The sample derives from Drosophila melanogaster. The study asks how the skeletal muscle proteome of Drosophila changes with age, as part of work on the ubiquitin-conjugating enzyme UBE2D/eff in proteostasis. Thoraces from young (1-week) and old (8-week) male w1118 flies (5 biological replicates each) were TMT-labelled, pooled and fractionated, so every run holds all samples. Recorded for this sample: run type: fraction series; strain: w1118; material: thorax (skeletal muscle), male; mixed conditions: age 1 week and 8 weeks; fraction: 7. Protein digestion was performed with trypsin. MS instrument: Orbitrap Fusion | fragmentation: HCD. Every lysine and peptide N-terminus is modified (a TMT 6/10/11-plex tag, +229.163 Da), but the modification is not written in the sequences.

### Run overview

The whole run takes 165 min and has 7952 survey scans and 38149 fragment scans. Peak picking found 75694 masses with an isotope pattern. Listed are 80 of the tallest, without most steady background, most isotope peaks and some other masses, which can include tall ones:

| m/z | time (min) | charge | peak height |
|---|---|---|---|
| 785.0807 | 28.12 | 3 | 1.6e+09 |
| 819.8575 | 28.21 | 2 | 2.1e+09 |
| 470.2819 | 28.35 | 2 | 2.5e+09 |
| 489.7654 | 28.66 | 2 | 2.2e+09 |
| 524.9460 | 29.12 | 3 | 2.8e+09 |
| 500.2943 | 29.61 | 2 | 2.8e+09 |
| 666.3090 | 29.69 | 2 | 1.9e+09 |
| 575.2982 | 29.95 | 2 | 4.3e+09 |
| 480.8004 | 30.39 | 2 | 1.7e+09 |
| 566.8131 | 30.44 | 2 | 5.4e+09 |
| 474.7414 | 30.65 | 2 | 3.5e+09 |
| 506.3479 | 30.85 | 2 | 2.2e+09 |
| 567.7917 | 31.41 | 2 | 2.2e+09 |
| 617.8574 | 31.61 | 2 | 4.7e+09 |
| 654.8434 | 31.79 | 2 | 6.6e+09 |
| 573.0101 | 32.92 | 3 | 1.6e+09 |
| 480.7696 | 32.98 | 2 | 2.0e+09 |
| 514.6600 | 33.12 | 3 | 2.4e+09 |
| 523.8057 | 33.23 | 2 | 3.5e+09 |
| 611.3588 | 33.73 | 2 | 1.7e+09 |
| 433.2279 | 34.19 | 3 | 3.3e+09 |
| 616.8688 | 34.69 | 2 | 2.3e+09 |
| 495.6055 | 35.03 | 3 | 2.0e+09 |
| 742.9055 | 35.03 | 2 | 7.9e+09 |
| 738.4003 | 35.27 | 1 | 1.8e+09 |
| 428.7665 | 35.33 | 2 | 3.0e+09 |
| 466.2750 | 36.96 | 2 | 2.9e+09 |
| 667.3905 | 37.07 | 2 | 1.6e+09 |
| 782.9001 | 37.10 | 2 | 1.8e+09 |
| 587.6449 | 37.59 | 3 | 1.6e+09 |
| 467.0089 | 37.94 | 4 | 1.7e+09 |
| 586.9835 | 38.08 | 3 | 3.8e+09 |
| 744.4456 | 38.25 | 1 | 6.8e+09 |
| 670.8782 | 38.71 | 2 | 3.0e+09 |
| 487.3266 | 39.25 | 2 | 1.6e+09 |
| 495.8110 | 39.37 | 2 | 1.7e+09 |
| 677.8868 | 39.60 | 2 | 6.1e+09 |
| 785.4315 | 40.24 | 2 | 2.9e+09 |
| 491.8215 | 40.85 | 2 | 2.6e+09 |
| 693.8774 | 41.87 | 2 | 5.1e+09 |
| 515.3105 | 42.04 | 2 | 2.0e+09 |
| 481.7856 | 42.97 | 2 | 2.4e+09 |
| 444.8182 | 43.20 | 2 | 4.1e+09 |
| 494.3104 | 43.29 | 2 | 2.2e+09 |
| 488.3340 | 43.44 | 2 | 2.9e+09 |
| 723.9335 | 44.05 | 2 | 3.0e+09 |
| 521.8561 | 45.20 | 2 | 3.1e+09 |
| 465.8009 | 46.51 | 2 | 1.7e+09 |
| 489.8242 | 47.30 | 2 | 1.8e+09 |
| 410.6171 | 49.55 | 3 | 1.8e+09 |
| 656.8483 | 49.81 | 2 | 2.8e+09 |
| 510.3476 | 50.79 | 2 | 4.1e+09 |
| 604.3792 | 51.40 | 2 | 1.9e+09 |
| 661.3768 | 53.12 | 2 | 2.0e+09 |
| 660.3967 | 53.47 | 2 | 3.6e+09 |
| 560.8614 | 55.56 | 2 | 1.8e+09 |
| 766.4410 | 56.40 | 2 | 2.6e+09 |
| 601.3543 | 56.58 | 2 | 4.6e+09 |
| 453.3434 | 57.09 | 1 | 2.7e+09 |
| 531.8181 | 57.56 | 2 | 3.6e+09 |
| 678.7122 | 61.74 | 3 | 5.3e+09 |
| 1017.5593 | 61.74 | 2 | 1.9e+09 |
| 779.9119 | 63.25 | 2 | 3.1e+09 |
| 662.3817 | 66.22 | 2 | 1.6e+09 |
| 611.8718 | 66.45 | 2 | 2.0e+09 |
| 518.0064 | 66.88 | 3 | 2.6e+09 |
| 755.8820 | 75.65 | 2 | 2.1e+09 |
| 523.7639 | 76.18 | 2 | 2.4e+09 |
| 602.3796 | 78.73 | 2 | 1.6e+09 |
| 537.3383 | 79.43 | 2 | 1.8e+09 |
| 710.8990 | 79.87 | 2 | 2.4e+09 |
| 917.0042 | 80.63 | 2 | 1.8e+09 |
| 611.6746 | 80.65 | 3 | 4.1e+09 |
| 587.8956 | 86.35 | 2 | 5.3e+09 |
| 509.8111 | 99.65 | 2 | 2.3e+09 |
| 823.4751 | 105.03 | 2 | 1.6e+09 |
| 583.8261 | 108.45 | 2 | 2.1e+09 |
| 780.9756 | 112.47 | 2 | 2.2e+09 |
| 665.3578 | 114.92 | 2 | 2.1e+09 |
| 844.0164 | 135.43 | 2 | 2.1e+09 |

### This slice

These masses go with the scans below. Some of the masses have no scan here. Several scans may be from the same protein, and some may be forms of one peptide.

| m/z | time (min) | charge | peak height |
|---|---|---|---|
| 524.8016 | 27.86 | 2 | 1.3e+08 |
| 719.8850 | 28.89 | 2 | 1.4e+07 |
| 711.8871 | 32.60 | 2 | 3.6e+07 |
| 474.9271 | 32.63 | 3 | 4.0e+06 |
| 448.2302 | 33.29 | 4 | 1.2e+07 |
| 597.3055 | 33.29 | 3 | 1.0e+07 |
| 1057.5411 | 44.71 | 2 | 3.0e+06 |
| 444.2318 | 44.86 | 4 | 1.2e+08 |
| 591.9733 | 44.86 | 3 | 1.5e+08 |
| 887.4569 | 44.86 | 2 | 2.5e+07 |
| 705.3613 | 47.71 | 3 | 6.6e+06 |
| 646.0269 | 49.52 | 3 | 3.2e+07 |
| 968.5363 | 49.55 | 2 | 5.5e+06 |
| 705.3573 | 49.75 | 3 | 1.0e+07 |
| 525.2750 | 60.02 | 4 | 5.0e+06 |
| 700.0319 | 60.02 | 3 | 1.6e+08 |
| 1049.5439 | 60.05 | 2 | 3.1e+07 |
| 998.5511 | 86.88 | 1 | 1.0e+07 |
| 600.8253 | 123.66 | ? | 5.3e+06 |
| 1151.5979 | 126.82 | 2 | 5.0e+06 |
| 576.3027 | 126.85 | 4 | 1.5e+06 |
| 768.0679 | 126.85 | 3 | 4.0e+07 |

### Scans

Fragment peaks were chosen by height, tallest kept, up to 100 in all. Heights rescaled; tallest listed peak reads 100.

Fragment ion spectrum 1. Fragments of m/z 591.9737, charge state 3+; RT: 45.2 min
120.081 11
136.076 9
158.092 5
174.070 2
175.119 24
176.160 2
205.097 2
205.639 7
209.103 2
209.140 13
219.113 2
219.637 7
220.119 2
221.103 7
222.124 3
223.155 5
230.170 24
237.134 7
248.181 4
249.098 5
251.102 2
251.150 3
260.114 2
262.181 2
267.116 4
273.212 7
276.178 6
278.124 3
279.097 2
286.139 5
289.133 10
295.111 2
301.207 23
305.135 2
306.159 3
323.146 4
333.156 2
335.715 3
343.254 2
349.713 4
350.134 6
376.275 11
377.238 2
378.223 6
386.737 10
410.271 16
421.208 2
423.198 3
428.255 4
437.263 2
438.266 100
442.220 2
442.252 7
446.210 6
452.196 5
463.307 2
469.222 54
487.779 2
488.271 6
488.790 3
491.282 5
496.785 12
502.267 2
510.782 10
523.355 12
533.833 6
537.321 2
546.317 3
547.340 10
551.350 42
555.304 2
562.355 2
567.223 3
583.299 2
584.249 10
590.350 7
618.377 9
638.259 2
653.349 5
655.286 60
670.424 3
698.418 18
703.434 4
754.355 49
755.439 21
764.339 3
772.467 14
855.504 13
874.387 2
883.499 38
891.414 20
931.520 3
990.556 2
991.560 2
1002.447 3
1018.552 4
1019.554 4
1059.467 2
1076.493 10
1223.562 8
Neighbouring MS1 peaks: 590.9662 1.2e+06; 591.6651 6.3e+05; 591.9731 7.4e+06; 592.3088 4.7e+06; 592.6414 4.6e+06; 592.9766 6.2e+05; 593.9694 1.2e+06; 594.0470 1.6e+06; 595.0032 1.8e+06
Suggested sequence: AHIFGQHVADYMR (confidence 0.99)
Marked peaks:
- imm(F), 120.081
- imm(Y), 136.076
- y1-NH3, 158.092
- y1, 175.119
- internal-FG, 205.097
- internal-HV-CO, 209.140
- b2++, 219.637
- internal-HI-CO, 223.155
- tag ion, 230.170
- internal-HV, 237.134
- internal-DY-CO, 251.102
- internal-HI, 251.150
- internal-YM-CO, 267.116
- a1, 273.212
- b3++, 276.178
- internal-DY, 279.097
- internal-VAD, 286.139
- y2-NH3, 289.133
- internal-YM, 295.111
- b1, 301.207
- y2, 306.159
- internal-GQH, 323.146
- internal-FGQ, 333.156
- b4++, 349.713
- internal-ADY, 350.134
- b5++, 378.223
- a2, 410.271
- internal-HVAD, 423.198
- b2, 438.266
- b6++, 442.252
- y7++, 446.210
- y3-NH3, 452.196
- y3, 469.222
- b7-NH3++, 502.267
- b7++, 510.782
- a3, 523.355
- b3, 551.350
- y4-NH3, 567.223
- y4, 584.249
- y5-NH3, 638.259
- b10++, 653.349
- y5, 655.286
- a4, 670.424
- b4, 698.418
- y6, 754.355
- b5, 755.439
- a6, 855.504
- y7-NH3, 874.387
- b6, 883.499
- y7, 891.414
- y8-NH3, 1002.447
- y9-NH3, 1059.467
- y9, 1076.493
- y10, 1223.562

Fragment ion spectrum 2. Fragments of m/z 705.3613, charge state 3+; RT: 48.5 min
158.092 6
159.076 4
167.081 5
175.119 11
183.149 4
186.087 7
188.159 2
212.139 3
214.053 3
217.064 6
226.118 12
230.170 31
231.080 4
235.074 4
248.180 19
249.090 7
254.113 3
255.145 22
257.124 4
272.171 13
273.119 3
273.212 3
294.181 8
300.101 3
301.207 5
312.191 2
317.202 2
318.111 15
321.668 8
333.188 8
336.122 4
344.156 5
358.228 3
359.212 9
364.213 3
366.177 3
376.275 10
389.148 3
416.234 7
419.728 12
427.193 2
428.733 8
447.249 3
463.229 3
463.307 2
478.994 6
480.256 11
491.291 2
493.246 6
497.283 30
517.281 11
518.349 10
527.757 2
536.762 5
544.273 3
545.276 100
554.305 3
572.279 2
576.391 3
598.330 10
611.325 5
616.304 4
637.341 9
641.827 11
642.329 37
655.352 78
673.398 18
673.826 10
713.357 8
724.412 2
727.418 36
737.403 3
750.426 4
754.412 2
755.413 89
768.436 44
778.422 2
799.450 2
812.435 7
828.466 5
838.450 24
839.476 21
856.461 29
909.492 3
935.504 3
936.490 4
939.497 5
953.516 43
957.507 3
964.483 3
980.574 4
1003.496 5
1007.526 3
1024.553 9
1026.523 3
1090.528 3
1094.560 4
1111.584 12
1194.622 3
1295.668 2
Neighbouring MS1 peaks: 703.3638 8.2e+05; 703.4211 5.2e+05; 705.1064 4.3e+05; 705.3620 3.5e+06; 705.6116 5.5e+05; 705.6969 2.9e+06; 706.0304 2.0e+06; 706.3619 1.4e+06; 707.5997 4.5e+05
Suggested sequence: EGEPITM(ox)SANAIGTPQPR (confidence 0.99)
Marked peaks:
- y1-NH3, 158.092
- internal-SA, 159.076
- y1, 175.119
- internal-AN, 186.087
- internal-M(ox)S-H2O, 217.064
- internal-PQ, 226.118
- tag ion, 230.170
- internal-TM(ox)-H2O, 231.080
- internal-M(ox)S, 235.074
- internal-TM(ox), 249.090
- y2-NH3, 255.145
- internal-ANA, 257.124
- y2, 272.171
- internal-SAN, 273.119
- internal-PIT-H2O, 294.181
- internal-PIT, 312.191
- internal-TM(ox)S-H2O, 318.111
- internal-TM(ox)S, 336.122
- internal-SANA, 344.156
- b1, 359.212
- b2, 416.234
- y4-NH3, 480.256
- y4, 497.283
- a3, 517.281
- b3, 545.276
- y5, 598.330
- y6-H2O, 637.341
- b4, 642.329
- y6, 655.352
- a5, 727.418
- b5-H2O, 737.403
- y7-H2O, 750.426
- b5, 755.413
- y7, 768.436
- a6, 828.466
- b6-H2O, 838.450
- y8, 839.476
- b6, 856.461
- y9-H2O, 935.504
- y9-NH3, 936.490
- b7-CH4SO, 939.497
- y9, 953.516
- b7, 1003.496
- y10-NH3, 1007.526
- y10, 1024.553
- b8-CH4SO, 1026.523
- b8, 1090.528
- y11-NH3, 1094.560
- y11, 1111.584
- y12-CH4SO, 1194.622
- y13-CH4SO, 1295.668

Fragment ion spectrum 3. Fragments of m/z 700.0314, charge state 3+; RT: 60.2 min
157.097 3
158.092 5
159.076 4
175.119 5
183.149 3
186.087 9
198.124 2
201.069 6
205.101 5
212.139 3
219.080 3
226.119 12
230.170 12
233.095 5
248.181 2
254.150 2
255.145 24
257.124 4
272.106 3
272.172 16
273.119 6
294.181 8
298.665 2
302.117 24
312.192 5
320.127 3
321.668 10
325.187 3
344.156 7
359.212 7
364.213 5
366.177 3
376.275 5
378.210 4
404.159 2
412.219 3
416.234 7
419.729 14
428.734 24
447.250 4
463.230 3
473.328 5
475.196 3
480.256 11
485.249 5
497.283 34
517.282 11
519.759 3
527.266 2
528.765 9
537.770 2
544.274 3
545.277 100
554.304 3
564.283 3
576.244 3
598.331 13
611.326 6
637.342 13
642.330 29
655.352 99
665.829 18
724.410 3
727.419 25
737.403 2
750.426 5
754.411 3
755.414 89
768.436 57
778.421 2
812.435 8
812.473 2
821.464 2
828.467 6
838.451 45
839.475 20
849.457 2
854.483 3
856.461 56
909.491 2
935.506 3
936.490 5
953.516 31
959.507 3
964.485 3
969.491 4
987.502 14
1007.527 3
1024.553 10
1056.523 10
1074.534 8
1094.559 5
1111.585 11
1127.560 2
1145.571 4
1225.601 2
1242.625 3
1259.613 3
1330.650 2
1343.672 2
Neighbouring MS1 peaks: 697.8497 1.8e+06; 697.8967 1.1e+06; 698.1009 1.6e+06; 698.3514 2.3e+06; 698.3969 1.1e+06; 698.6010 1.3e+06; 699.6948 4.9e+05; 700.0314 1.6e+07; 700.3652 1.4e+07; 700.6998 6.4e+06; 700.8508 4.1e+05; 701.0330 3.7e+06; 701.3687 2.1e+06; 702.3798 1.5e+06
Compared with scan 2, this peptide measures about 15.99 Da lighter. The peaks in common include that scan's y4, y5, y6, y7, y8, y9, y10 and y11. Moved by the same mass: scan 2's b7 to 987.502, b8 to 1074.534.
Suggested sequence: EGEPITMSANAIGTPQPR (confidence 0.99)
Marked peaks:
- y1-NH3, 158.092
- internal-SA, 159.076
- y1, 175.119
- internal-AN, 186.087
- internal-PQ-CO, 198.124
- internal-MS-H2O, 201.069
- internal-TM-CO, 205.101
- internal-MS, 219.080
- internal-PQ, 226.119
- tag ion, 230.170
- internal-TM, 233.095
- y2-NH3, 255.145
- internal-ANA, 257.124
- y2, 272.172
- internal-SAN, 273.119
- internal-PIT-H2O, 294.181
- internal-TMS-H2O, 302.117
- internal-PIT, 312.192
- internal-TMS, 320.127
- internal-SANA, 344.156
- b1, 359.212
- internal-MSAN, 404.159
- b2, 416.234
- y4-NH3, 480.256
- y4, 497.283
- a3, 517.282
- b3-H2O, 527.266
- b3, 545.277
- y5, 598.331
- y6-H2O, 637.342
- b4, 642.330
- y6, 655.352
- a5, 727.419
- b5-H2O, 737.403
- y7-H2O, 750.426
- b5, 755.414
- y7, 768.436
- y8-H2O, 821.464
- a6, 828.467
- b6-H2O, 838.451
- y8, 839.475
- b6, 856.461
- y9-H2O, 935.506
- y9-NH3, 936.490
- y9, 953.516
- a7, 959.507
- b7-H2O, 969.491
- b7, 987.502
- y10-NH3, 1007.527
- y10, 1024.553
- b8-H2O, 1056.523
- b8, 1074.534
- y11-NH3, 1094.559
- y11, 1111.585
- b9-H2O, 1127.560
- b9, 1145.571
- y12-NH3, 1225.601
- y12, 1242.625
- b10, 1259.613
- b11, 1330.650
- y13, 1343.672

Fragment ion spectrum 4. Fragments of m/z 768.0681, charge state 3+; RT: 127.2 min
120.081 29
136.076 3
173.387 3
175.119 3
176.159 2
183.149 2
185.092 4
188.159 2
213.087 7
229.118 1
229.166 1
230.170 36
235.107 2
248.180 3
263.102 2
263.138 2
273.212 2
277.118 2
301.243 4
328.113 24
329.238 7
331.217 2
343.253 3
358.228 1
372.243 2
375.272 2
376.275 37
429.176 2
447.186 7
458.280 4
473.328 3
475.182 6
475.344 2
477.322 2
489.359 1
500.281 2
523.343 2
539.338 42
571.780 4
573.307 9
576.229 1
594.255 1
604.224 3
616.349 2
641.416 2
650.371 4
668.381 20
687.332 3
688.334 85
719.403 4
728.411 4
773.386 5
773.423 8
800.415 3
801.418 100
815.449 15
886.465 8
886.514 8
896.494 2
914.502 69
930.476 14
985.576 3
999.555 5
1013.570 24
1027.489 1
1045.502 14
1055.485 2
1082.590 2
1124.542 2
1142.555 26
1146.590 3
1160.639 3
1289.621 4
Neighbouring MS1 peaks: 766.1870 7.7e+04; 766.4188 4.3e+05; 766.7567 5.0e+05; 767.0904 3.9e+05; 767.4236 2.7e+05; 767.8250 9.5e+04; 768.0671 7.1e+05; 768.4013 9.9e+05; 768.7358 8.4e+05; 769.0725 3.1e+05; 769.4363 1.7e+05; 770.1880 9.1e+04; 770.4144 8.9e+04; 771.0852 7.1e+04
Suggested sequence: VEDDLIVFPDDFEYK (confidence 0.99)
Marked peaks:
- imm(F), 120.081
- imm(Y), 136.076
- internal-PD-CO, 185.092
- internal-PD, 213.087
- internal-DL, 229.118
- tag ion, 230.170
- internal-DF-CO, 235.107
- internal-DF, 263.102
- internal-FE, 277.118
- a1, 301.243
- internal-PDD, 328.113
- b1, 329.238
- y1, 376.275
- b2, 458.280
- internal-FPDD, 475.182
- y2, 539.338
- y7++, 571.780
- b3, 573.307
- internal-PDDFE, 604.224
- y3-H2O, 650.371
- y3, 668.381
- b4, 688.334
- a5, 773.423
- b5, 801.418
- y4, 815.449
- b6-H2O, 896.494
- b6, 914.502
- y5, 930.476
- a7, 985.576
- b7, 1013.570
- y6-H2O, 1027.489
- y6, 1045.502
- y7-H2O, 1124.542
- y7, 1142.555
- b8, 1160.639
- y8, 1289.621

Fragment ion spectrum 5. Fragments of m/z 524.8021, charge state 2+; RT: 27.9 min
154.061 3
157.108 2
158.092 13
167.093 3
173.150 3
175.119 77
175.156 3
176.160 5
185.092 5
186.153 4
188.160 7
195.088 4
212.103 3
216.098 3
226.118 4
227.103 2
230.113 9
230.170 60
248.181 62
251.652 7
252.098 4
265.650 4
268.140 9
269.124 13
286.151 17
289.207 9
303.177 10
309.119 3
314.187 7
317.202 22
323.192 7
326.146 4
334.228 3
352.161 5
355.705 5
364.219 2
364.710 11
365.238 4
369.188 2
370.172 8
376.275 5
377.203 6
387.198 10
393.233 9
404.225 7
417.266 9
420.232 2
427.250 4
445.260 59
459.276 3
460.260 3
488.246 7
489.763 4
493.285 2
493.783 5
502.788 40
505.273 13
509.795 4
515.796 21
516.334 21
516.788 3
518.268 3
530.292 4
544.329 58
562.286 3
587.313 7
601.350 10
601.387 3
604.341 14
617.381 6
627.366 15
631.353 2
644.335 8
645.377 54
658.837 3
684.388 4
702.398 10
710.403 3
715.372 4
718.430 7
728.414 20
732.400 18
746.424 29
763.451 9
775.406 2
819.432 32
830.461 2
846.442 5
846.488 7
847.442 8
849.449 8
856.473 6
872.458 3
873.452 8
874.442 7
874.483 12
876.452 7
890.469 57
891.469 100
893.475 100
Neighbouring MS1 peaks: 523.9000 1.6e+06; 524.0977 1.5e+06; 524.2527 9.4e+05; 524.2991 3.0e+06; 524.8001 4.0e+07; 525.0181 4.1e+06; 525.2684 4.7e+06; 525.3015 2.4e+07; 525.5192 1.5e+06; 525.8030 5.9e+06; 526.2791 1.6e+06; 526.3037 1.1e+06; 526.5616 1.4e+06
Suggested sequence: SQVTTQR (confidence 0.99)
Marked peaks:
- y1-H2O, 157.108
- y1-NH3, 158.092
- y1, 175.119
- internal-TQ-H2O, 212.103
- internal-TQ, 230.113
- tag ion, 230.170
- y2-NH3, 286.151
- a1, 289.207
- y2, 303.177
- b1, 317.202
- y3-NH3, 387.198
- y3, 404.225
- a2, 417.266
- b2-H2O, 427.250
- b2, 445.260
- y4-NH3, 488.246
- y4, 505.273
- p-H2O++, 515.796
- a3, 516.334
- b3, 544.329
- y5-NH3, 587.313
- y5, 604.341
- a4, 617.381
- b4-H2O, 627.366
- b4, 645.377
- y6-NH3, 715.372
- a5, 718.430
- b5-H2O, 728.414
- y6, 732.400
- b5, 746.424
- a6, 846.488
- b6-H2O, 856.473
- b6, 874.483

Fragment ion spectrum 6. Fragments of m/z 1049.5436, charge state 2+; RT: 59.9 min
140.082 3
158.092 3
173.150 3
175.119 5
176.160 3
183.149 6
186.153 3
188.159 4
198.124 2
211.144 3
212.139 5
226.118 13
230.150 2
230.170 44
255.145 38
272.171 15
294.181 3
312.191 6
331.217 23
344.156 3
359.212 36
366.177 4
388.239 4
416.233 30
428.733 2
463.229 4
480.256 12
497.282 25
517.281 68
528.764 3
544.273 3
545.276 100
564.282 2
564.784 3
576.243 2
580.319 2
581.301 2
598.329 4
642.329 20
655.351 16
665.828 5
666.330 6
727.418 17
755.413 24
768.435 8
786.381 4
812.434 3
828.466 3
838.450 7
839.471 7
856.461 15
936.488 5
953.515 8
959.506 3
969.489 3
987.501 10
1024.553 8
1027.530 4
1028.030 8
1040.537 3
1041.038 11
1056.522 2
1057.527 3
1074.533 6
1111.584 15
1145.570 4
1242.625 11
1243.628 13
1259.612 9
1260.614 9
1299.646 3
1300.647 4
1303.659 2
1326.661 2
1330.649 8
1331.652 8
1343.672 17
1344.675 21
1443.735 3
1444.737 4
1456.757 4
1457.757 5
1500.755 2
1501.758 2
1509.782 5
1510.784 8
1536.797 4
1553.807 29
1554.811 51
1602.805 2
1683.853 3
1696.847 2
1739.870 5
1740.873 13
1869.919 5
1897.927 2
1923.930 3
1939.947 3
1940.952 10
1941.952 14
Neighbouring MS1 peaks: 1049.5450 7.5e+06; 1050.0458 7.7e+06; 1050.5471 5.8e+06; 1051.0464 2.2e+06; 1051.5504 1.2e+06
The same neutral mass as scan 3, in a different charge state and at about the same time. Shared peaks include scan 3's y6, y7, y8, y9, y10, y11, y12 and y13.
Suggested sequence: EGEPITMSANAIGTPQPR (confidence 0.99)
Marked peaks:
- y1-NH3, 158.092
- y1, 175.119
- internal-PI-CO, 183.149
- internal-PQ-CO, 198.124
- internal-PI, 211.144
- internal-PQ, 226.118
- tag ion, 230.170
- y2-NH3, 255.145
- y2, 272.171
- internal-PIT-H2O, 294.181
- internal-PIT, 312.191
- a1, 331.217
- internal-SANA, 344.156
- b1, 359.212
- a2, 388.239
- b2, 416.233
- y4-NH3, 480.256
- y4, 497.282
- a3, 517.281
- b3, 545.276
- y5-H2O, 580.319
- y5-NH3, 581.301
- y5, 598.329
- b4, 642.329
- y6, 655.351
- a5, 727.418
- b5, 755.413
- y7, 768.435
- a6, 828.466
- b6-H2O, 838.450
- y8, 839.471
- b6, 856.461
- y9-NH3, 936.488
- y9, 953.515
- a7, 959.506
- b7-H2O, 969.489
- b7, 987.501
- y10, 1024.553
- p-H2O++, 1040.537
- p-NH3++, 1041.038
- b8-H2O, 1056.522
- b8-H2O 13C, 1057.527
- b8, 1074.533
- y11, 1111.584
- b9, 1145.570
- y12, 1242.625
- y12 13C, 1243.628
- b10, 1259.612
- b10 13C, 1260.614
- b11, 1330.649
- b11 13C, 1331.652
- y13, 1343.672
- y13 13C, 1344.675
- b12, 1443.735
- b12 13C, 1444.737
- y14, 1456.757
- y14 13C, 1457.757
- b13, 1500.755
- b13 13C, 1501.758
- y15, 1553.807
- y15 13C, 1554.811
- y17, 1739.870

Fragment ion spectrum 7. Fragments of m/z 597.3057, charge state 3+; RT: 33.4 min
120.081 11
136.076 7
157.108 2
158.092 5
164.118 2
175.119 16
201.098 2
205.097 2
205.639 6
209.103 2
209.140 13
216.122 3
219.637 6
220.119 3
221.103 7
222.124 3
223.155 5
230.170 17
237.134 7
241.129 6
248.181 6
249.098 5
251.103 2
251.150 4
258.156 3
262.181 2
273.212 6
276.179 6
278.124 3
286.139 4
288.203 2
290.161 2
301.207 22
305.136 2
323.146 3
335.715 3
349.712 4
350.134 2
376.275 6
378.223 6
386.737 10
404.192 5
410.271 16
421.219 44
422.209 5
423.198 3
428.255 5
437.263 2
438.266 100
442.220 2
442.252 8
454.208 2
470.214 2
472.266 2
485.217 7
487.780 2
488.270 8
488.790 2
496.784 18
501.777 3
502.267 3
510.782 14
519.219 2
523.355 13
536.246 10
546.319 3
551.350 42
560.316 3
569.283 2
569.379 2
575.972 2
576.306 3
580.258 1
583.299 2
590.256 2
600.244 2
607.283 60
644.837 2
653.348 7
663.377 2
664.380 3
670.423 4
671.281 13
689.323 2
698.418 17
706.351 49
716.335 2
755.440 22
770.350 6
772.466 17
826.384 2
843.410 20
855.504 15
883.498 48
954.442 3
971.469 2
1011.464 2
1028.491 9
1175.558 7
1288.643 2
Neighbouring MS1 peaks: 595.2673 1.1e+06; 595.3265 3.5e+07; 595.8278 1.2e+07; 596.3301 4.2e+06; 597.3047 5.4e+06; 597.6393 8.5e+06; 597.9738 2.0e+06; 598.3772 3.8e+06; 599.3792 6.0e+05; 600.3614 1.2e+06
Relative to scan 1, this peptide measures about 16.00 Da heavier. Shared peaks include that scan's b4++, b5, b5++, b6, b6++, b7++, b10++ and y1. Shifted by that mass, divided by the ion's charge: scan 1's y3 to 485.217, y4 to 600.244, y5 to 671.281, y6 to 770.350, y7++ to 454.208.
Suggested sequence: AHIFGQHVADYM(ox)R (confidence 0.99)
Marked peaks:
- imm(F), 120.081
- imm(Y), 136.076
- y1-H2O, 157.108
- y1-NH3, 158.092
- y1, 175.119
- internal-FG, 205.097
- internal-HV-CO, 209.140
- b2++, 219.637
- internal-HI-CO, 223.155
- tag ion, 230.170
- internal-HV, 237.134
- internal-HI, 251.150
- y2-CH4SO, 258.156
- a1, 273.212
- b3++, 276.179
- internal-VAD, 286.139
- b1, 301.207
- internal-GQH, 323.146
- b4++, 349.712
- internal-ADY, 350.134
- b5++, 378.223
- a2, 410.271
- y3-CH4SO, 421.219
- y7-CH4SO++, 422.209
- internal-HVAD, 423.198
- b2, 438.266
- b6++, 442.252
- y7++, 454.208
- internal-FGQH, 470.214
- y3, 485.217
- b7-H2O++, 501.777
- b7-NH3++, 502.267
- b7++, 510.782
- a3, 523.355
- y4-CH4SO, 536.246
- b3, 551.350
- b8++, 560.316
- p-CH4SO+++, 575.972
- p-CH4SO+++ 13C, 576.306
- y4, 600.244
- y5-CH4SO, 607.283
- b10-NH3++, 644.837
- b10++, 653.348
- a4, 670.423
- y5, 671.281
- b4, 698.418
- y6-CH4SO, 706.351
- b5, 755.440
- y6, 770.350
- y7-CH4SO, 843.410
- a6, 855.504
- b6, 883.498
- y8-CH4SO, 971.469
- y9-CH4SO, 1028.491
- y10-CH4SO, 1175.558
- y11-CH4SO, 1288.643

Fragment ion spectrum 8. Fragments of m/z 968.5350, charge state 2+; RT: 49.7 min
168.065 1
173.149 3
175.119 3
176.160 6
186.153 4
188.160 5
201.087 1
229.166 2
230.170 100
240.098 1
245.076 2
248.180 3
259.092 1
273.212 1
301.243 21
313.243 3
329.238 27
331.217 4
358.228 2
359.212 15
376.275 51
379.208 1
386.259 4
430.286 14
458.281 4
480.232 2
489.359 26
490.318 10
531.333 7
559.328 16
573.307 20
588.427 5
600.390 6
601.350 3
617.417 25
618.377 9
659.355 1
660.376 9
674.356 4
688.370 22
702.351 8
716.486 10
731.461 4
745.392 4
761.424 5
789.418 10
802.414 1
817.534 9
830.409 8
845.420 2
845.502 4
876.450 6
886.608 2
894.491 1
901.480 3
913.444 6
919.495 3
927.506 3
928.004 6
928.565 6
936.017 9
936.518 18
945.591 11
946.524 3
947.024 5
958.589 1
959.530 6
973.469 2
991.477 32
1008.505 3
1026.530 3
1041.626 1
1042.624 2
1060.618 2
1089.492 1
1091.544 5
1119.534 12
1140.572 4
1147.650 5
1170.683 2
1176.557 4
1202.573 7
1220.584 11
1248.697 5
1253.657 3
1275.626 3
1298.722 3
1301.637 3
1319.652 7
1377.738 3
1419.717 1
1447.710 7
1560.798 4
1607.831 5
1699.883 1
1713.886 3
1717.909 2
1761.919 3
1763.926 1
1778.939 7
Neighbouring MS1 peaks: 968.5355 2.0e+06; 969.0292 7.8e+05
Suggested sequence: VTEETSDQTVQLK (confidence 0.99)
Marked peaks:
- tag ion, 230.170
- internal-EE, 259.092
- a1, 301.243
- b1, 329.238
- y1, 376.275
- b2, 430.286
- y2, 489.359
- a3, 531.333
- b3, 559.328
- y3-NH3, 600.390
- y3, 617.417
- a4, 660.376
- b4, 688.370
- y4, 716.486
- a5, 761.424
- b5, 789.418
- y5, 817.534
- b6, 876.450
- y6-NH3, 928.565
- y6, 945.591
- p-H2O++, 959.530
- b7-H2O, 973.469
- b7, 991.477
- y7, 1060.618
- a8, 1091.544
- b8, 1119.534
- y8, 1147.650
- b9-H2O, 1202.573
- b9, 1220.584
- y9, 1248.697
- b10-H2O, 1301.637
- b10, 1319.652
- y10, 1377.738
- a11, 1419.717
- b11, 1447.710
- b12, 1560.798
- y12, 1607.831

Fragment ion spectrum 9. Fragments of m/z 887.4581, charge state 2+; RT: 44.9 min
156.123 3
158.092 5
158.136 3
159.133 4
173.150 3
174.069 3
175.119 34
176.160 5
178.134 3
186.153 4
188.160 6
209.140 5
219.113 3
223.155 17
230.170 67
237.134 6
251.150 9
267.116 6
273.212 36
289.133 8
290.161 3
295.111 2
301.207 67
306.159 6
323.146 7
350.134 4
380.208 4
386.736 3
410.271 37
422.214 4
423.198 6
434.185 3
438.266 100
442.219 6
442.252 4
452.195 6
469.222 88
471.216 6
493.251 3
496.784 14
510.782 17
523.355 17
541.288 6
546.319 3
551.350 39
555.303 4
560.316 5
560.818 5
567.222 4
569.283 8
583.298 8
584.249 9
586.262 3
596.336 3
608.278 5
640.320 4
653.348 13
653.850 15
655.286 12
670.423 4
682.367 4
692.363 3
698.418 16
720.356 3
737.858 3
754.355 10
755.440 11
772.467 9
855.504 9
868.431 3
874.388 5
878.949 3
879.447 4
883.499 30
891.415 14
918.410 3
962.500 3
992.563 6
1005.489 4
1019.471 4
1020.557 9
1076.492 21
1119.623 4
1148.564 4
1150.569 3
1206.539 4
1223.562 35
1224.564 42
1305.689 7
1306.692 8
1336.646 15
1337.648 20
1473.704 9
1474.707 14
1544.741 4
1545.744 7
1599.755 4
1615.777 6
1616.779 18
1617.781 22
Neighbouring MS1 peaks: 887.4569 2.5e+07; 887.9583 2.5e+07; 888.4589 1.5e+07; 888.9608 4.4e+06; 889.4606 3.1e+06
Same neutral mass as scan 1, at another charge and at about the same time. Shared peaks include that scan's y2, y3, y4, y5, y6, y7, y9 and y10.
Suggested sequence: AHIFGQHVADYMR (confidence 0.99)
Marked peaks:
- y1-NH3, 158.092
- y1, 175.119
- internal-HV-CO, 209.140
- internal-HI-CO, 223.155
- tag ion, 230.170
- internal-HV, 237.134
- internal-HI, 251.150
- internal-YM-CO, 267.116
- a1, 273.212
- y2-NH3, 289.133
- internal-YM, 295.111
- b1, 301.207
- y2, 306.159
- internal-GQH, 323.146
- internal-ADY, 350.134
- a2, 410.271
- internal-GQHV, 422.214
- internal-HVAD, 423.198
- b2, 438.266
- b6++, 442.252
- y3-NH3, 452.195
- y3, 469.222
- b7++, 510.782
- a3, 523.355
- b3, 551.350
- b8++, 560.316
- b8++ 13C, 560.818
- y4-NH3, 567.222
- y4, 584.249
- b10++, 653.348
- b10++ 13C, 653.850
- y5, 655.286
- a4, 670.423
- b4, 698.418
- y6, 754.355
- b5, 755.440
- a6, 855.504
- y7-NH3, 874.388
- p-NH3++, 878.949
- p-NH3++ 13C, 879.447
- b6, 883.499
- y7, 891.415
- a7, 992.563
- y8, 1019.471
- b7, 1020.557
- y9, 1076.492
- b8, 1119.623
- y10-NH3, 1206.539
- y10, 1223.562
- y10 13C, 1224.564
- b10, 1305.689
- b10 13C, 1306.692
- y11, 1336.646
- y11 13C, 1337.648
- y12, 1473.704
- y12 13C, 1474.707

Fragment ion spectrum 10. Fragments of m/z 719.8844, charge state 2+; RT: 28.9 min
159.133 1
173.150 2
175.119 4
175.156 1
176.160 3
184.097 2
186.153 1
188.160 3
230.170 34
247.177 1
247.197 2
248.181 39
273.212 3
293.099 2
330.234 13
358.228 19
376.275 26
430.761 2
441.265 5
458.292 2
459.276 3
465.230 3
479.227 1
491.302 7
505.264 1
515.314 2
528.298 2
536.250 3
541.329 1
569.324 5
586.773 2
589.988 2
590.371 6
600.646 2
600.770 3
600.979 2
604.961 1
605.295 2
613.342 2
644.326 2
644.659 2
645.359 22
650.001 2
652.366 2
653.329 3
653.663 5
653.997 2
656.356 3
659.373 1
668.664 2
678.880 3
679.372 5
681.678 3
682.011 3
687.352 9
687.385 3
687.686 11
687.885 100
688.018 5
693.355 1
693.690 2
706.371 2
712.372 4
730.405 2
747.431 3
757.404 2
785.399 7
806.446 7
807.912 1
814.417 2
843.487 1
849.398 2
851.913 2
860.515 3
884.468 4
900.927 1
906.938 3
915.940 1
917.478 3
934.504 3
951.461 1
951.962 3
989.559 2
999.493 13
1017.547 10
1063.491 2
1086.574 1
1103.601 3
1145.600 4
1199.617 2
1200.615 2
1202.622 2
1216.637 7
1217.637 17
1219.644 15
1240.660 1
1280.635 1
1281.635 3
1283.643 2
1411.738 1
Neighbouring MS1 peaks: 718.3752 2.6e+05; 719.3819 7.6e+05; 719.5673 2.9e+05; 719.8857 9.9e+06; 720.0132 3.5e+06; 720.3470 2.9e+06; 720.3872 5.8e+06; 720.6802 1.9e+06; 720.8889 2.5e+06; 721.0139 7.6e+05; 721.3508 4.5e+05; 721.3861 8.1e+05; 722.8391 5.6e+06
Suggested sequence: QM(ox)QSEVDK (confidence 0.99)
Marked peaks:
- tag ion, 230.170
- a1, 330.234
- b1, 358.228
- y1, 376.275
- b2-CH4SO, 441.265
- y2, 491.302
- b2, 505.264
- b3-CH4SO, 569.324
- y3, 590.371
- b4-CH4SO, 656.356
- p-CH4SO++, 687.885
- b5-CH4SO, 785.399
- y5, 806.446
- b5, 849.398
- b6-CH4SO, 884.468
- y6-NH3, 917.478
- y6, 934.504
- b7-CH4SO, 999.493
- y7-CH4SO, 1017.547
- b7, 1063.491

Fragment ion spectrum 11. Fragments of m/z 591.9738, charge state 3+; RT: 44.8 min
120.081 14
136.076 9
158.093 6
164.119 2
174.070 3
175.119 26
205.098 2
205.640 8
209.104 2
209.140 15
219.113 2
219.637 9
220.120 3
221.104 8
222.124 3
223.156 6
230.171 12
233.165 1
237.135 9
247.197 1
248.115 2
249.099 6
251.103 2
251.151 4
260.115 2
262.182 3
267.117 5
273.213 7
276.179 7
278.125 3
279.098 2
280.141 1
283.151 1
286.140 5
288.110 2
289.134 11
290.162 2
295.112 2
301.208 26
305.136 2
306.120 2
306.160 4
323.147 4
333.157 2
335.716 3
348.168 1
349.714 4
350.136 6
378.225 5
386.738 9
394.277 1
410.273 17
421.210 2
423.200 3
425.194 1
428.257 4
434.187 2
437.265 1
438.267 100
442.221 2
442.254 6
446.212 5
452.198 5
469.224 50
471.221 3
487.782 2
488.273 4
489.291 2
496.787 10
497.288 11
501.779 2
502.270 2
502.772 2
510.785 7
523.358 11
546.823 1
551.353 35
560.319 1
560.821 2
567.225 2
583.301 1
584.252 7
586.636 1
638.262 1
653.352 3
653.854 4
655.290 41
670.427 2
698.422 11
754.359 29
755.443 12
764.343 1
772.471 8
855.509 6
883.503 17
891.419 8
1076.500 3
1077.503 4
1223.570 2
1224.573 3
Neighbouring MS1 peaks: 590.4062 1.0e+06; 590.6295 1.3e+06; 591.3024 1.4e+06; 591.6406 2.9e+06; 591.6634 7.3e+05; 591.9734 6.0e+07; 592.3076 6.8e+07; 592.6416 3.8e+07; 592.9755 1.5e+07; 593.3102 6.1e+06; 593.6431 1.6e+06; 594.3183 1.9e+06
The same precursor as scan 1 and at about the same time. Shared peaks include scan 1's y3, y4, y5, y6, y7, y7++, y9 and y10.
Suggested sequence: AHIFGQHVADYMR (confidence 0.99)
Marked peaks:
- imm(F), 120.081
- imm(Y), 136.076
- y1-NH3, 158.093
- y1, 175.119
- internal-FG, 205.098
- internal-HV-CO, 209.140
- b2++, 219.637
- internal-HI-CO, 223.156
- tag ion, 230.171
- internal-HV, 237.135
- internal-DY-CO, 251.103
- internal-HI, 251.151
- internal-YM-CO, 267.117
- a1, 273.213
- b3++, 276.179
- internal-DY, 279.098
- internal-VAD, 286.140
- y2-NH3, 289.134
- internal-YM, 295.112
- b1, 301.208
- y2, 306.160
- internal-GQH, 323.147
- internal-FGQ, 333.157
- b4++, 349.714
- internal-ADY, 350.136
- b5++, 378.225
- a2, 410.273
- internal-HVAD, 423.200
- b2, 438.267
- b6++, 442.254
- y7++, 446.212
- y3-NH3, 452.198
- y3, 469.224
- b7-H2O++, 501.779
- b7-NH3++, 502.270
- b7-NH3++ 13C, 502.772
- b7++, 510.785
- a3, 523.358
- b3, 551.353
- b8++, 560.319
- b8++ 13C, 560.821
- y4-NH3, 567.225
- y4, 584.252
- y5-NH3, 638.262
- b10++, 653.352
- b10++ 13C, 653.854
- y5, 655.290
- a4, 670.427
- b4, 698.422
- y6, 754.359
- b5, 755.443
- a6, 855.509
- b6, 883.503
- y7, 891.419
- y9, 1076.500
- y9 13C, 1077.503
- y10, 1223.570

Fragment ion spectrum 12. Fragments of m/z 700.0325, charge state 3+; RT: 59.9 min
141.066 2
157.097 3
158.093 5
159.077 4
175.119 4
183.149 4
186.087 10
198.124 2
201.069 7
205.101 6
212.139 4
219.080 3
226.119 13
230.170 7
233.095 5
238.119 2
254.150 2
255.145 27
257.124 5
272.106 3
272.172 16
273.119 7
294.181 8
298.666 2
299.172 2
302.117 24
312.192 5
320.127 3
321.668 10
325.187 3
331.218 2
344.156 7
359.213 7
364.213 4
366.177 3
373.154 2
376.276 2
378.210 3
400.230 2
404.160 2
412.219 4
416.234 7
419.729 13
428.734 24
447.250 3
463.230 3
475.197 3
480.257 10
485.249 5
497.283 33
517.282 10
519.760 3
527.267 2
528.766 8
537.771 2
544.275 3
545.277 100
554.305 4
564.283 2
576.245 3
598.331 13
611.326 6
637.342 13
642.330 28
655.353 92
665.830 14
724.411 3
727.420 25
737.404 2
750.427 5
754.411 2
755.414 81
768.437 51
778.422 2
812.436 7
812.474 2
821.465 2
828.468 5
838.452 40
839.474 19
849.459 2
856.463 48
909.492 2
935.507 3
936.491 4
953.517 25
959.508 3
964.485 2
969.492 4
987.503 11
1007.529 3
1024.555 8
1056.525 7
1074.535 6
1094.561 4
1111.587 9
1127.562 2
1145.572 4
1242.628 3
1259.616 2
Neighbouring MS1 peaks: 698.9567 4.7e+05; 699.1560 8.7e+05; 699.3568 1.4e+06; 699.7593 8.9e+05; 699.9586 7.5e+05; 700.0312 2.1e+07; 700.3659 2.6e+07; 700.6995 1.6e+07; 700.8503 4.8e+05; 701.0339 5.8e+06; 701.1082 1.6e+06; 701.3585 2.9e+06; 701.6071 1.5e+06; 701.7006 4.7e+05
The same neutral mass as scan 6, at another charge and at about the same time. Shared peaks include that scan's y5, y6, y7, y8, y9, y10, y11 and y12.
Suggested sequence: EGEPITMSANAIGTPQPR (confidence 0.99)
Marked peaks:
- internal-SA-H2O, 141.066
- y1-NH3, 158.093
- internal-SA, 159.077
- y1, 175.119
- internal-AN, 186.087
- internal-PQ-CO, 198.124
- internal-MS-H2O, 201.069
- internal-TM-CO, 205.101
- internal-MS, 219.080
- internal-PQ, 226.119
- tag ion, 230.170
- internal-TM, 233.095
- y2-NH3, 255.145
- internal-ANA, 257.124
- y2, 272.172
- internal-SAN, 273.119
- internal-PIT-H2O, 294.181
- internal-NAI, 299.172
- internal-TMS-H2O, 302.117
- internal-PIT, 312.192
- internal-TMS, 320.127
- a1, 331.218
- internal-SANA, 344.156
- b1, 359.213
- y3, 400.230
- internal-MSAN, 404.160
- b2, 416.234
- y4-NH3, 480.257
- y4, 497.283
- a3, 517.282
- b3-H2O, 527.267
- b3, 545.277
- y5, 598.331
- y6-H2O, 637.342
- b4, 642.330
- y6, 655.353
- a5, 727.420
- b5-H2O, 737.404
- y7-H2O, 750.427
- b5, 755.414
- y7, 768.437
- y8-H2O, 821.465
- a6, 828.468
- b6-H2O, 838.452
- y8, 839.474
- b6, 856.463
- y9-H2O, 935.507
- y9-NH3, 936.491
- y9, 953.517
- a7, 959.508
- b7-H2O, 969.492
- b7, 987.503
- y10-NH3, 1007.529
- y10, 1024.555
- b8-H2O, 1056.525
- b8, 1074.535
- y11-NH3, 1094.561
- y11, 1111.587
- b9-H2O, 1127.562
- b9, 1145.572
- y12, 1242.628
- b10, 1259.616

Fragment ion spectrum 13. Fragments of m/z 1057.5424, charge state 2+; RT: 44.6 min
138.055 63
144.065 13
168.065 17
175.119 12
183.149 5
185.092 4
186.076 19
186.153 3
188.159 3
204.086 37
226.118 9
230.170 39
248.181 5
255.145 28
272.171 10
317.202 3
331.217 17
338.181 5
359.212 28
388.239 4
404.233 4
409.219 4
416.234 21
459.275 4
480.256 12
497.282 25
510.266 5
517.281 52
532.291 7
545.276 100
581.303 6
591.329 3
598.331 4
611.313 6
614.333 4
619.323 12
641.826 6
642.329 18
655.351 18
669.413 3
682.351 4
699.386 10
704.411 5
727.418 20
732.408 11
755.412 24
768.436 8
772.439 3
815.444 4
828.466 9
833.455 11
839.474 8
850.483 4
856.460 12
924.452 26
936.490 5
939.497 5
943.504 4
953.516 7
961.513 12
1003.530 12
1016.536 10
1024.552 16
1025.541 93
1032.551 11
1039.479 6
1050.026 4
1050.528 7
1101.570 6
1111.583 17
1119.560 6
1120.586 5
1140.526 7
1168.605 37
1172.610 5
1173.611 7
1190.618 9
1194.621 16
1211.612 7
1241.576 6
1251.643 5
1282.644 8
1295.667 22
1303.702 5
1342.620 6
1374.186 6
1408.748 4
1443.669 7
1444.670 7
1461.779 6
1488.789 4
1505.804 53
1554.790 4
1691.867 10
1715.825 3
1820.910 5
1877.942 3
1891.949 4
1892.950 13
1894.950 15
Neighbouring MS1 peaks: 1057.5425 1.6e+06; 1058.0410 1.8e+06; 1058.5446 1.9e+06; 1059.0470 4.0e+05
Same neutral mass as scan 2, in a different charge state, but 4 min earlier. The peaks in common include that scan's y4, y5, y6, y7, y8, y9, y10 and y11.
Suggested sequence: EGEPITM(ox)SANAIGTPQPR (confidence 0.99)
Marked peaks:
- y1, 175.119
- tag ion, 230.170
- y2-NH3, 255.145
- y2, 272.171
- a1, 331.217
- b1, 359.212
- a2, 388.239
- b2, 416.234
- y4-NH3, 480.256
- y4, 497.282
- a3, 517.281
- b3, 545.276
- y5-NH3, 581.303
- y5, 598.331
- a4, 614.333
- b4, 642.329
- y6, 655.351
- a5, 727.418
- b5, 755.412
- y7, 768.436
- a6, 828.466
- y8, 839.474
- b6, 856.460
- y9-NH3, 936.490
- b7-CH4SO, 939.497
- y9, 953.516
- y10, 1024.552
- p-CH4SO++, 1025.541
- y11, 1111.583
- y12-CH4SO, 1194.621
- b10-CH4SO, 1211.612
- b11-CH4SO, 1282.644
- y13-CH4SO, 1295.667
- y14-CH4SO, 1408.748
- y15-CH4SO, 1505.804
- y17-CH4SO, 1691.867

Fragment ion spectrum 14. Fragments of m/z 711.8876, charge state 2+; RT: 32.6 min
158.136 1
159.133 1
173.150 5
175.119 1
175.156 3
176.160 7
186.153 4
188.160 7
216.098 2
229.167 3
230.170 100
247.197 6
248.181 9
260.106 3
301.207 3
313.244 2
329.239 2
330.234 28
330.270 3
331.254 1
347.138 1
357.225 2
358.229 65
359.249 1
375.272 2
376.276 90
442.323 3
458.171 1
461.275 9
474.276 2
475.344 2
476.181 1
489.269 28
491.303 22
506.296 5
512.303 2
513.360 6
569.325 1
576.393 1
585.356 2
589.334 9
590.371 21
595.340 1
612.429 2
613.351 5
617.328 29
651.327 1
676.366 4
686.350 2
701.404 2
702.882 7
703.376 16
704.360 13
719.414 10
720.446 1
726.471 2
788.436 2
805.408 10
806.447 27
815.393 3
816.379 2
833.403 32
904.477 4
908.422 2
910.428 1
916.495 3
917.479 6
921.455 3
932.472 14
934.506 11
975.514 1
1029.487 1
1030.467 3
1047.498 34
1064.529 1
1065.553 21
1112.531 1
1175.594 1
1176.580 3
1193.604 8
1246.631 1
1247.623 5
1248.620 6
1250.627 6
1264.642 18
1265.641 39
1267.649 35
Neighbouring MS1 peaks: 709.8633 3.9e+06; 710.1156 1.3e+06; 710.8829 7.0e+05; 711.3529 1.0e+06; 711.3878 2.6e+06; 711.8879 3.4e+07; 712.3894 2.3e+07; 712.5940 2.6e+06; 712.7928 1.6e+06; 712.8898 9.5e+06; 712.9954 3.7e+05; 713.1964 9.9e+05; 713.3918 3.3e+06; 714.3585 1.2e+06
Compared with scan 10, this peptide measures about 15.99 Da lighter. The peaks in common include scan 10's b1, y1, y2, y3, y5 and y6. Shifted by that mass: that scan's b2 to 489.269, b5 to 833.403, b7 to 1047.498.
Suggested sequence: QMQSEVDK (confidence 0.99)
Marked peaks:
- internal-QS, 216.098
- tag ion, 230.170
- internal-MQ, 260.106
- a1, 330.234
- internal-MQS, 347.138
- b1, 358.229
- y1-NH3, 359.249
- y1, 376.276
- a2, 461.275
- y2-NH3, 474.276
- internal-MQSE, 476.181
- b2, 489.269
- y2, 491.303
- a3, 589.334
- y3, 590.371
- b3, 617.328
- a4, 676.366
- b4-H2O, 686.350
- y4-H2O, 701.404
- p-H2O++, 702.882
- p-NH3++, 703.376
- b4, 704.360
- y4, 719.414
- y5-H2O, 788.436
- a5, 805.408
- y5, 806.447
- b5-H2O, 815.393
- b5-NH3, 816.379
- b5, 833.403
- a6, 904.477
- y6-H2O, 916.495
- y6-NH3, 917.479
- b6, 932.472
- y6, 934.506
- b7-H2O, 1029.487
- b7-NH3, 1030.467
- b7, 1047.498
- y7, 1065.553

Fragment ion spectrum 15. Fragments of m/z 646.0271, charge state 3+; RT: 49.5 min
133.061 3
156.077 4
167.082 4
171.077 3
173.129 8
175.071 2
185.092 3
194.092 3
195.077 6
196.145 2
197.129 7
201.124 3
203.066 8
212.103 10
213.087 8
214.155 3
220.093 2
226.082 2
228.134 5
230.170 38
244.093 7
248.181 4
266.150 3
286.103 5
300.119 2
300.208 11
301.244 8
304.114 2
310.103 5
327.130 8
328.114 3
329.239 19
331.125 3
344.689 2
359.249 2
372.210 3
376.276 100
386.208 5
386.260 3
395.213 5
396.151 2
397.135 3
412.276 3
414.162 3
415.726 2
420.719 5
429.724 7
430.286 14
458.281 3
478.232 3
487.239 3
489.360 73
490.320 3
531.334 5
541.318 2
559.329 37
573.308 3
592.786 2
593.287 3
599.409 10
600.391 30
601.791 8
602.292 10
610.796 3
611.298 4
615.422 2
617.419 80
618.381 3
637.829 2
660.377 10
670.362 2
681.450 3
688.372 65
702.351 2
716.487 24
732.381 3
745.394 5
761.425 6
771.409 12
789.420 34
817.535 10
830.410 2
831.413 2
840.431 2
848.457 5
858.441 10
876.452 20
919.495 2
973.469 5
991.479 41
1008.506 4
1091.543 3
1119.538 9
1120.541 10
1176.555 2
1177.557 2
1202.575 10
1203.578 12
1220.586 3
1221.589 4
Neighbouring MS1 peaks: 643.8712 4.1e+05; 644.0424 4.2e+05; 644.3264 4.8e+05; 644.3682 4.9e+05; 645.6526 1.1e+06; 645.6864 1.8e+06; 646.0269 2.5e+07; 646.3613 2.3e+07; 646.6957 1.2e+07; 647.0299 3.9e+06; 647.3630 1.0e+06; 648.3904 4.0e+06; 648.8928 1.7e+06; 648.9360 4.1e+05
Same neutral mass as scan 8, in a different charge state and at about the same time. The peaks in common include scan 8's b7, b8, b9, y1, y2, y3, y4 and y5.
Suggested sequence: VTEETSDQTVQLK (confidence 0.99)
Marked peaks:
- internal-TV-CO, 173.129
- internal-SD-CO, 175.071
- internal-TV, 201.124
- internal-SD, 203.066
- internal-VQ, 228.134
- tag ion, 230.170
- internal-DQ, 244.093
- internal-TSD-H2O, 286.103
- a1, 301.244
- internal-TSD, 304.114
- b1, 329.239
- internal-SDQ, 331.125
- y1-NH3, 359.249
- y1, 376.276
- b2-H2O, 412.276
- b2, 430.286
- y2, 489.360
- a3, 531.334
- b3-H2O, 541.318
- b3, 559.329
- y3-H2O, 599.409
- y3-NH3, 600.391
- y3, 617.419
- a4, 660.377
- b4-H2O, 670.362
- b4, 688.372
- y4, 716.487
- a5, 761.425
- b5-H2O, 771.409
- b5, 789.420
- y5, 817.535
- a6, 848.457
- b6-H2O, 858.441
- b6, 876.452
- b7-H2O, 973.469
- b7, 991.479
- a8, 1091.543
- b8, 1119.538
- b8 13C, 1120.541
- b9-H2O, 1202.575
- b9-H2O 13C, 1203.578
- b9, 1220.586
- b9 13C, 1221.589

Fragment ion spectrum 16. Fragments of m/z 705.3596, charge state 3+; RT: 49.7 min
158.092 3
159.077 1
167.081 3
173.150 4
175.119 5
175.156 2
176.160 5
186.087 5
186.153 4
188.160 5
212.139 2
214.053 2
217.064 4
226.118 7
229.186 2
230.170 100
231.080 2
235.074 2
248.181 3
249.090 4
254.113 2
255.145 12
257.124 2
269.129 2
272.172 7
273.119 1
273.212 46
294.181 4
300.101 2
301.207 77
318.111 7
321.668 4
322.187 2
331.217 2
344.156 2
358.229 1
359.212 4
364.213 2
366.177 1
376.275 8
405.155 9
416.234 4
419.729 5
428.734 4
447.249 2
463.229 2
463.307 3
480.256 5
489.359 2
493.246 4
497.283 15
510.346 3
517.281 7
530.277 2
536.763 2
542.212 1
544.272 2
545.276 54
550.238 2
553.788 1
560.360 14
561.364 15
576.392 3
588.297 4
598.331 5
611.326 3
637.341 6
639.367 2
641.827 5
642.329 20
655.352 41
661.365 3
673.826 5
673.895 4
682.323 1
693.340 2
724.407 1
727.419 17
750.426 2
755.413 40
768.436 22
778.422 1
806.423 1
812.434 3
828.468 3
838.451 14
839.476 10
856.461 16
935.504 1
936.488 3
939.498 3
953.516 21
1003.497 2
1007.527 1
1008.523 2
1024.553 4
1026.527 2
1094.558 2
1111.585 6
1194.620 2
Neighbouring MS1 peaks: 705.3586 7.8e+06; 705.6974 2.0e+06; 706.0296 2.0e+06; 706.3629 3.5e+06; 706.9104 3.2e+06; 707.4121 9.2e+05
The same precursor as scan 2. Recurring here: scan 2's y4, y5, y6, y7, y8, y9, y10 and y11.
Suggested sequence: EGEPITM(ox)SANAIGTPQPR (confidence 0.90)
Marked peaks:
- y1-NH3, 158.092
- internal-SA, 159.077
- y1, 175.119
- internal-AN, 186.087
- internal-M(ox)S-H2O, 217.064
- internal-PQ, 226.118
- tag ion, 230.170
- internal-TM(ox)-H2O, 231.080
- internal-M(ox)S, 235.074
- internal-TM(ox), 249.090
- y2-NH3, 255.145
- internal-ANA, 257.124
- y2, 272.172
- internal-SAN, 273.119
- a1, 331.217
- internal-SANA, 344.156
- b1, 359.212
- b2, 416.234
- y4-NH3, 480.256
- y4, 497.283
- a3, 517.281
- b3, 545.276
- y5, 598.331
- y6-H2O, 637.341
- b4, 642.329
- y6, 655.352
- a5, 727.419
- y7-H2O, 750.426
- b5, 755.413
- y7, 768.436
- a6, 828.468
- b6-H2O, 838.451
- y8, 839.476
- b6, 856.461
- y9-H2O, 935.504
- y9-NH3, 936.488
- b7-CH4SO, 939.498
- y9, 953.516
- b7, 1003.497
- y10-NH3, 1007.527
- y10-NH3 13C, 1008.523
- y10, 1024.553
- b8-CH4SO, 1026.527
- y11-NH3, 1094.558
- y11, 1111.585
- y12-CH4SO, 1194.620

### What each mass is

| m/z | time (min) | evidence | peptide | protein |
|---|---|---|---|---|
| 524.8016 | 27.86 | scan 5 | SQVTTQR | sls |
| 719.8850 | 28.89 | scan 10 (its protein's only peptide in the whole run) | QM(ox)QSEVDK | Pabp2 (rests on one peptide) |
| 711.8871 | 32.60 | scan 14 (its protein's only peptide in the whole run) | QMQSEVDK | Pabp2 (rests on one peptide) |
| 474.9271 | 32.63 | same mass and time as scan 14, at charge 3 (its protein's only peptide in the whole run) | QMQSEVDK | Pabp2 (rests on one peptide) |
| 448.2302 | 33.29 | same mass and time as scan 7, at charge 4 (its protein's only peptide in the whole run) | AHIFGQHVADYM(ox)R | RpL5 (rests on one peptide) |
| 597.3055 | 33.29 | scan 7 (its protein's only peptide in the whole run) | AHIFGQHVADYM(ox)R | RpL5 (rests on one peptide) |
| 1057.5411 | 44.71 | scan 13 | EGEPITM(ox)SANAIGTPQPR | sls |
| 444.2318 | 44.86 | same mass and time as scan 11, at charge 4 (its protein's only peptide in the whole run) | AHIFGQHVADYMR | RpL5 (rests on one peptide) |
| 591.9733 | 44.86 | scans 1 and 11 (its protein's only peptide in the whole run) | AHIFGQHVADYMR | RpL5 (rests on one peptide) |
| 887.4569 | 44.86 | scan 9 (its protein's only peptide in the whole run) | AHIFGQHVADYMR | RpL5 (rests on one peptide) |
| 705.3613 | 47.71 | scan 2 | EGEPITM(ox)SANAIGTPQPR | sls |
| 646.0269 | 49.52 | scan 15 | VTEETSDQTVQLK | a variant or close relative of sls |
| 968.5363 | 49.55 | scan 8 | VTEETSDQTVQLK | a variant or close relative of sls |
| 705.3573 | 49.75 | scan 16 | EGEPITM(ox)SANAIGTPQPR | sls |
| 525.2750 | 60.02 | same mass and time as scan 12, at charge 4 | EGEPITMSANAIGTPQPR | sls |
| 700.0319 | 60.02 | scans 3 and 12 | EGEPITMSANAIGTPQPR | sls |
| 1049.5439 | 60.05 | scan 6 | EGEPITMSANAIGTPQPR | sls |
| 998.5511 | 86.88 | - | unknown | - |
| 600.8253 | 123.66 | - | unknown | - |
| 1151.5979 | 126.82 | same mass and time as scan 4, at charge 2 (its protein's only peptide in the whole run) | VEDDLIVFPDDFEYK | Rpn13 (rests on one peptide) |
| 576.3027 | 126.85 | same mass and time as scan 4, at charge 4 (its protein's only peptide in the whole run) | VEDDLIVFPDDFEYK | Rpn13 (rests on one peptide) |
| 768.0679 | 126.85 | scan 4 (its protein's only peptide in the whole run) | VEDDLIVFPDDFEYK | Rpn13 (rests on one peptide) |

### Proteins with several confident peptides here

- Scans 2, 3, 5, 6, 8, 12, 13, 15 and 16: 3 peptides of Titin (sls, Q9I7U4) or of its close relatives.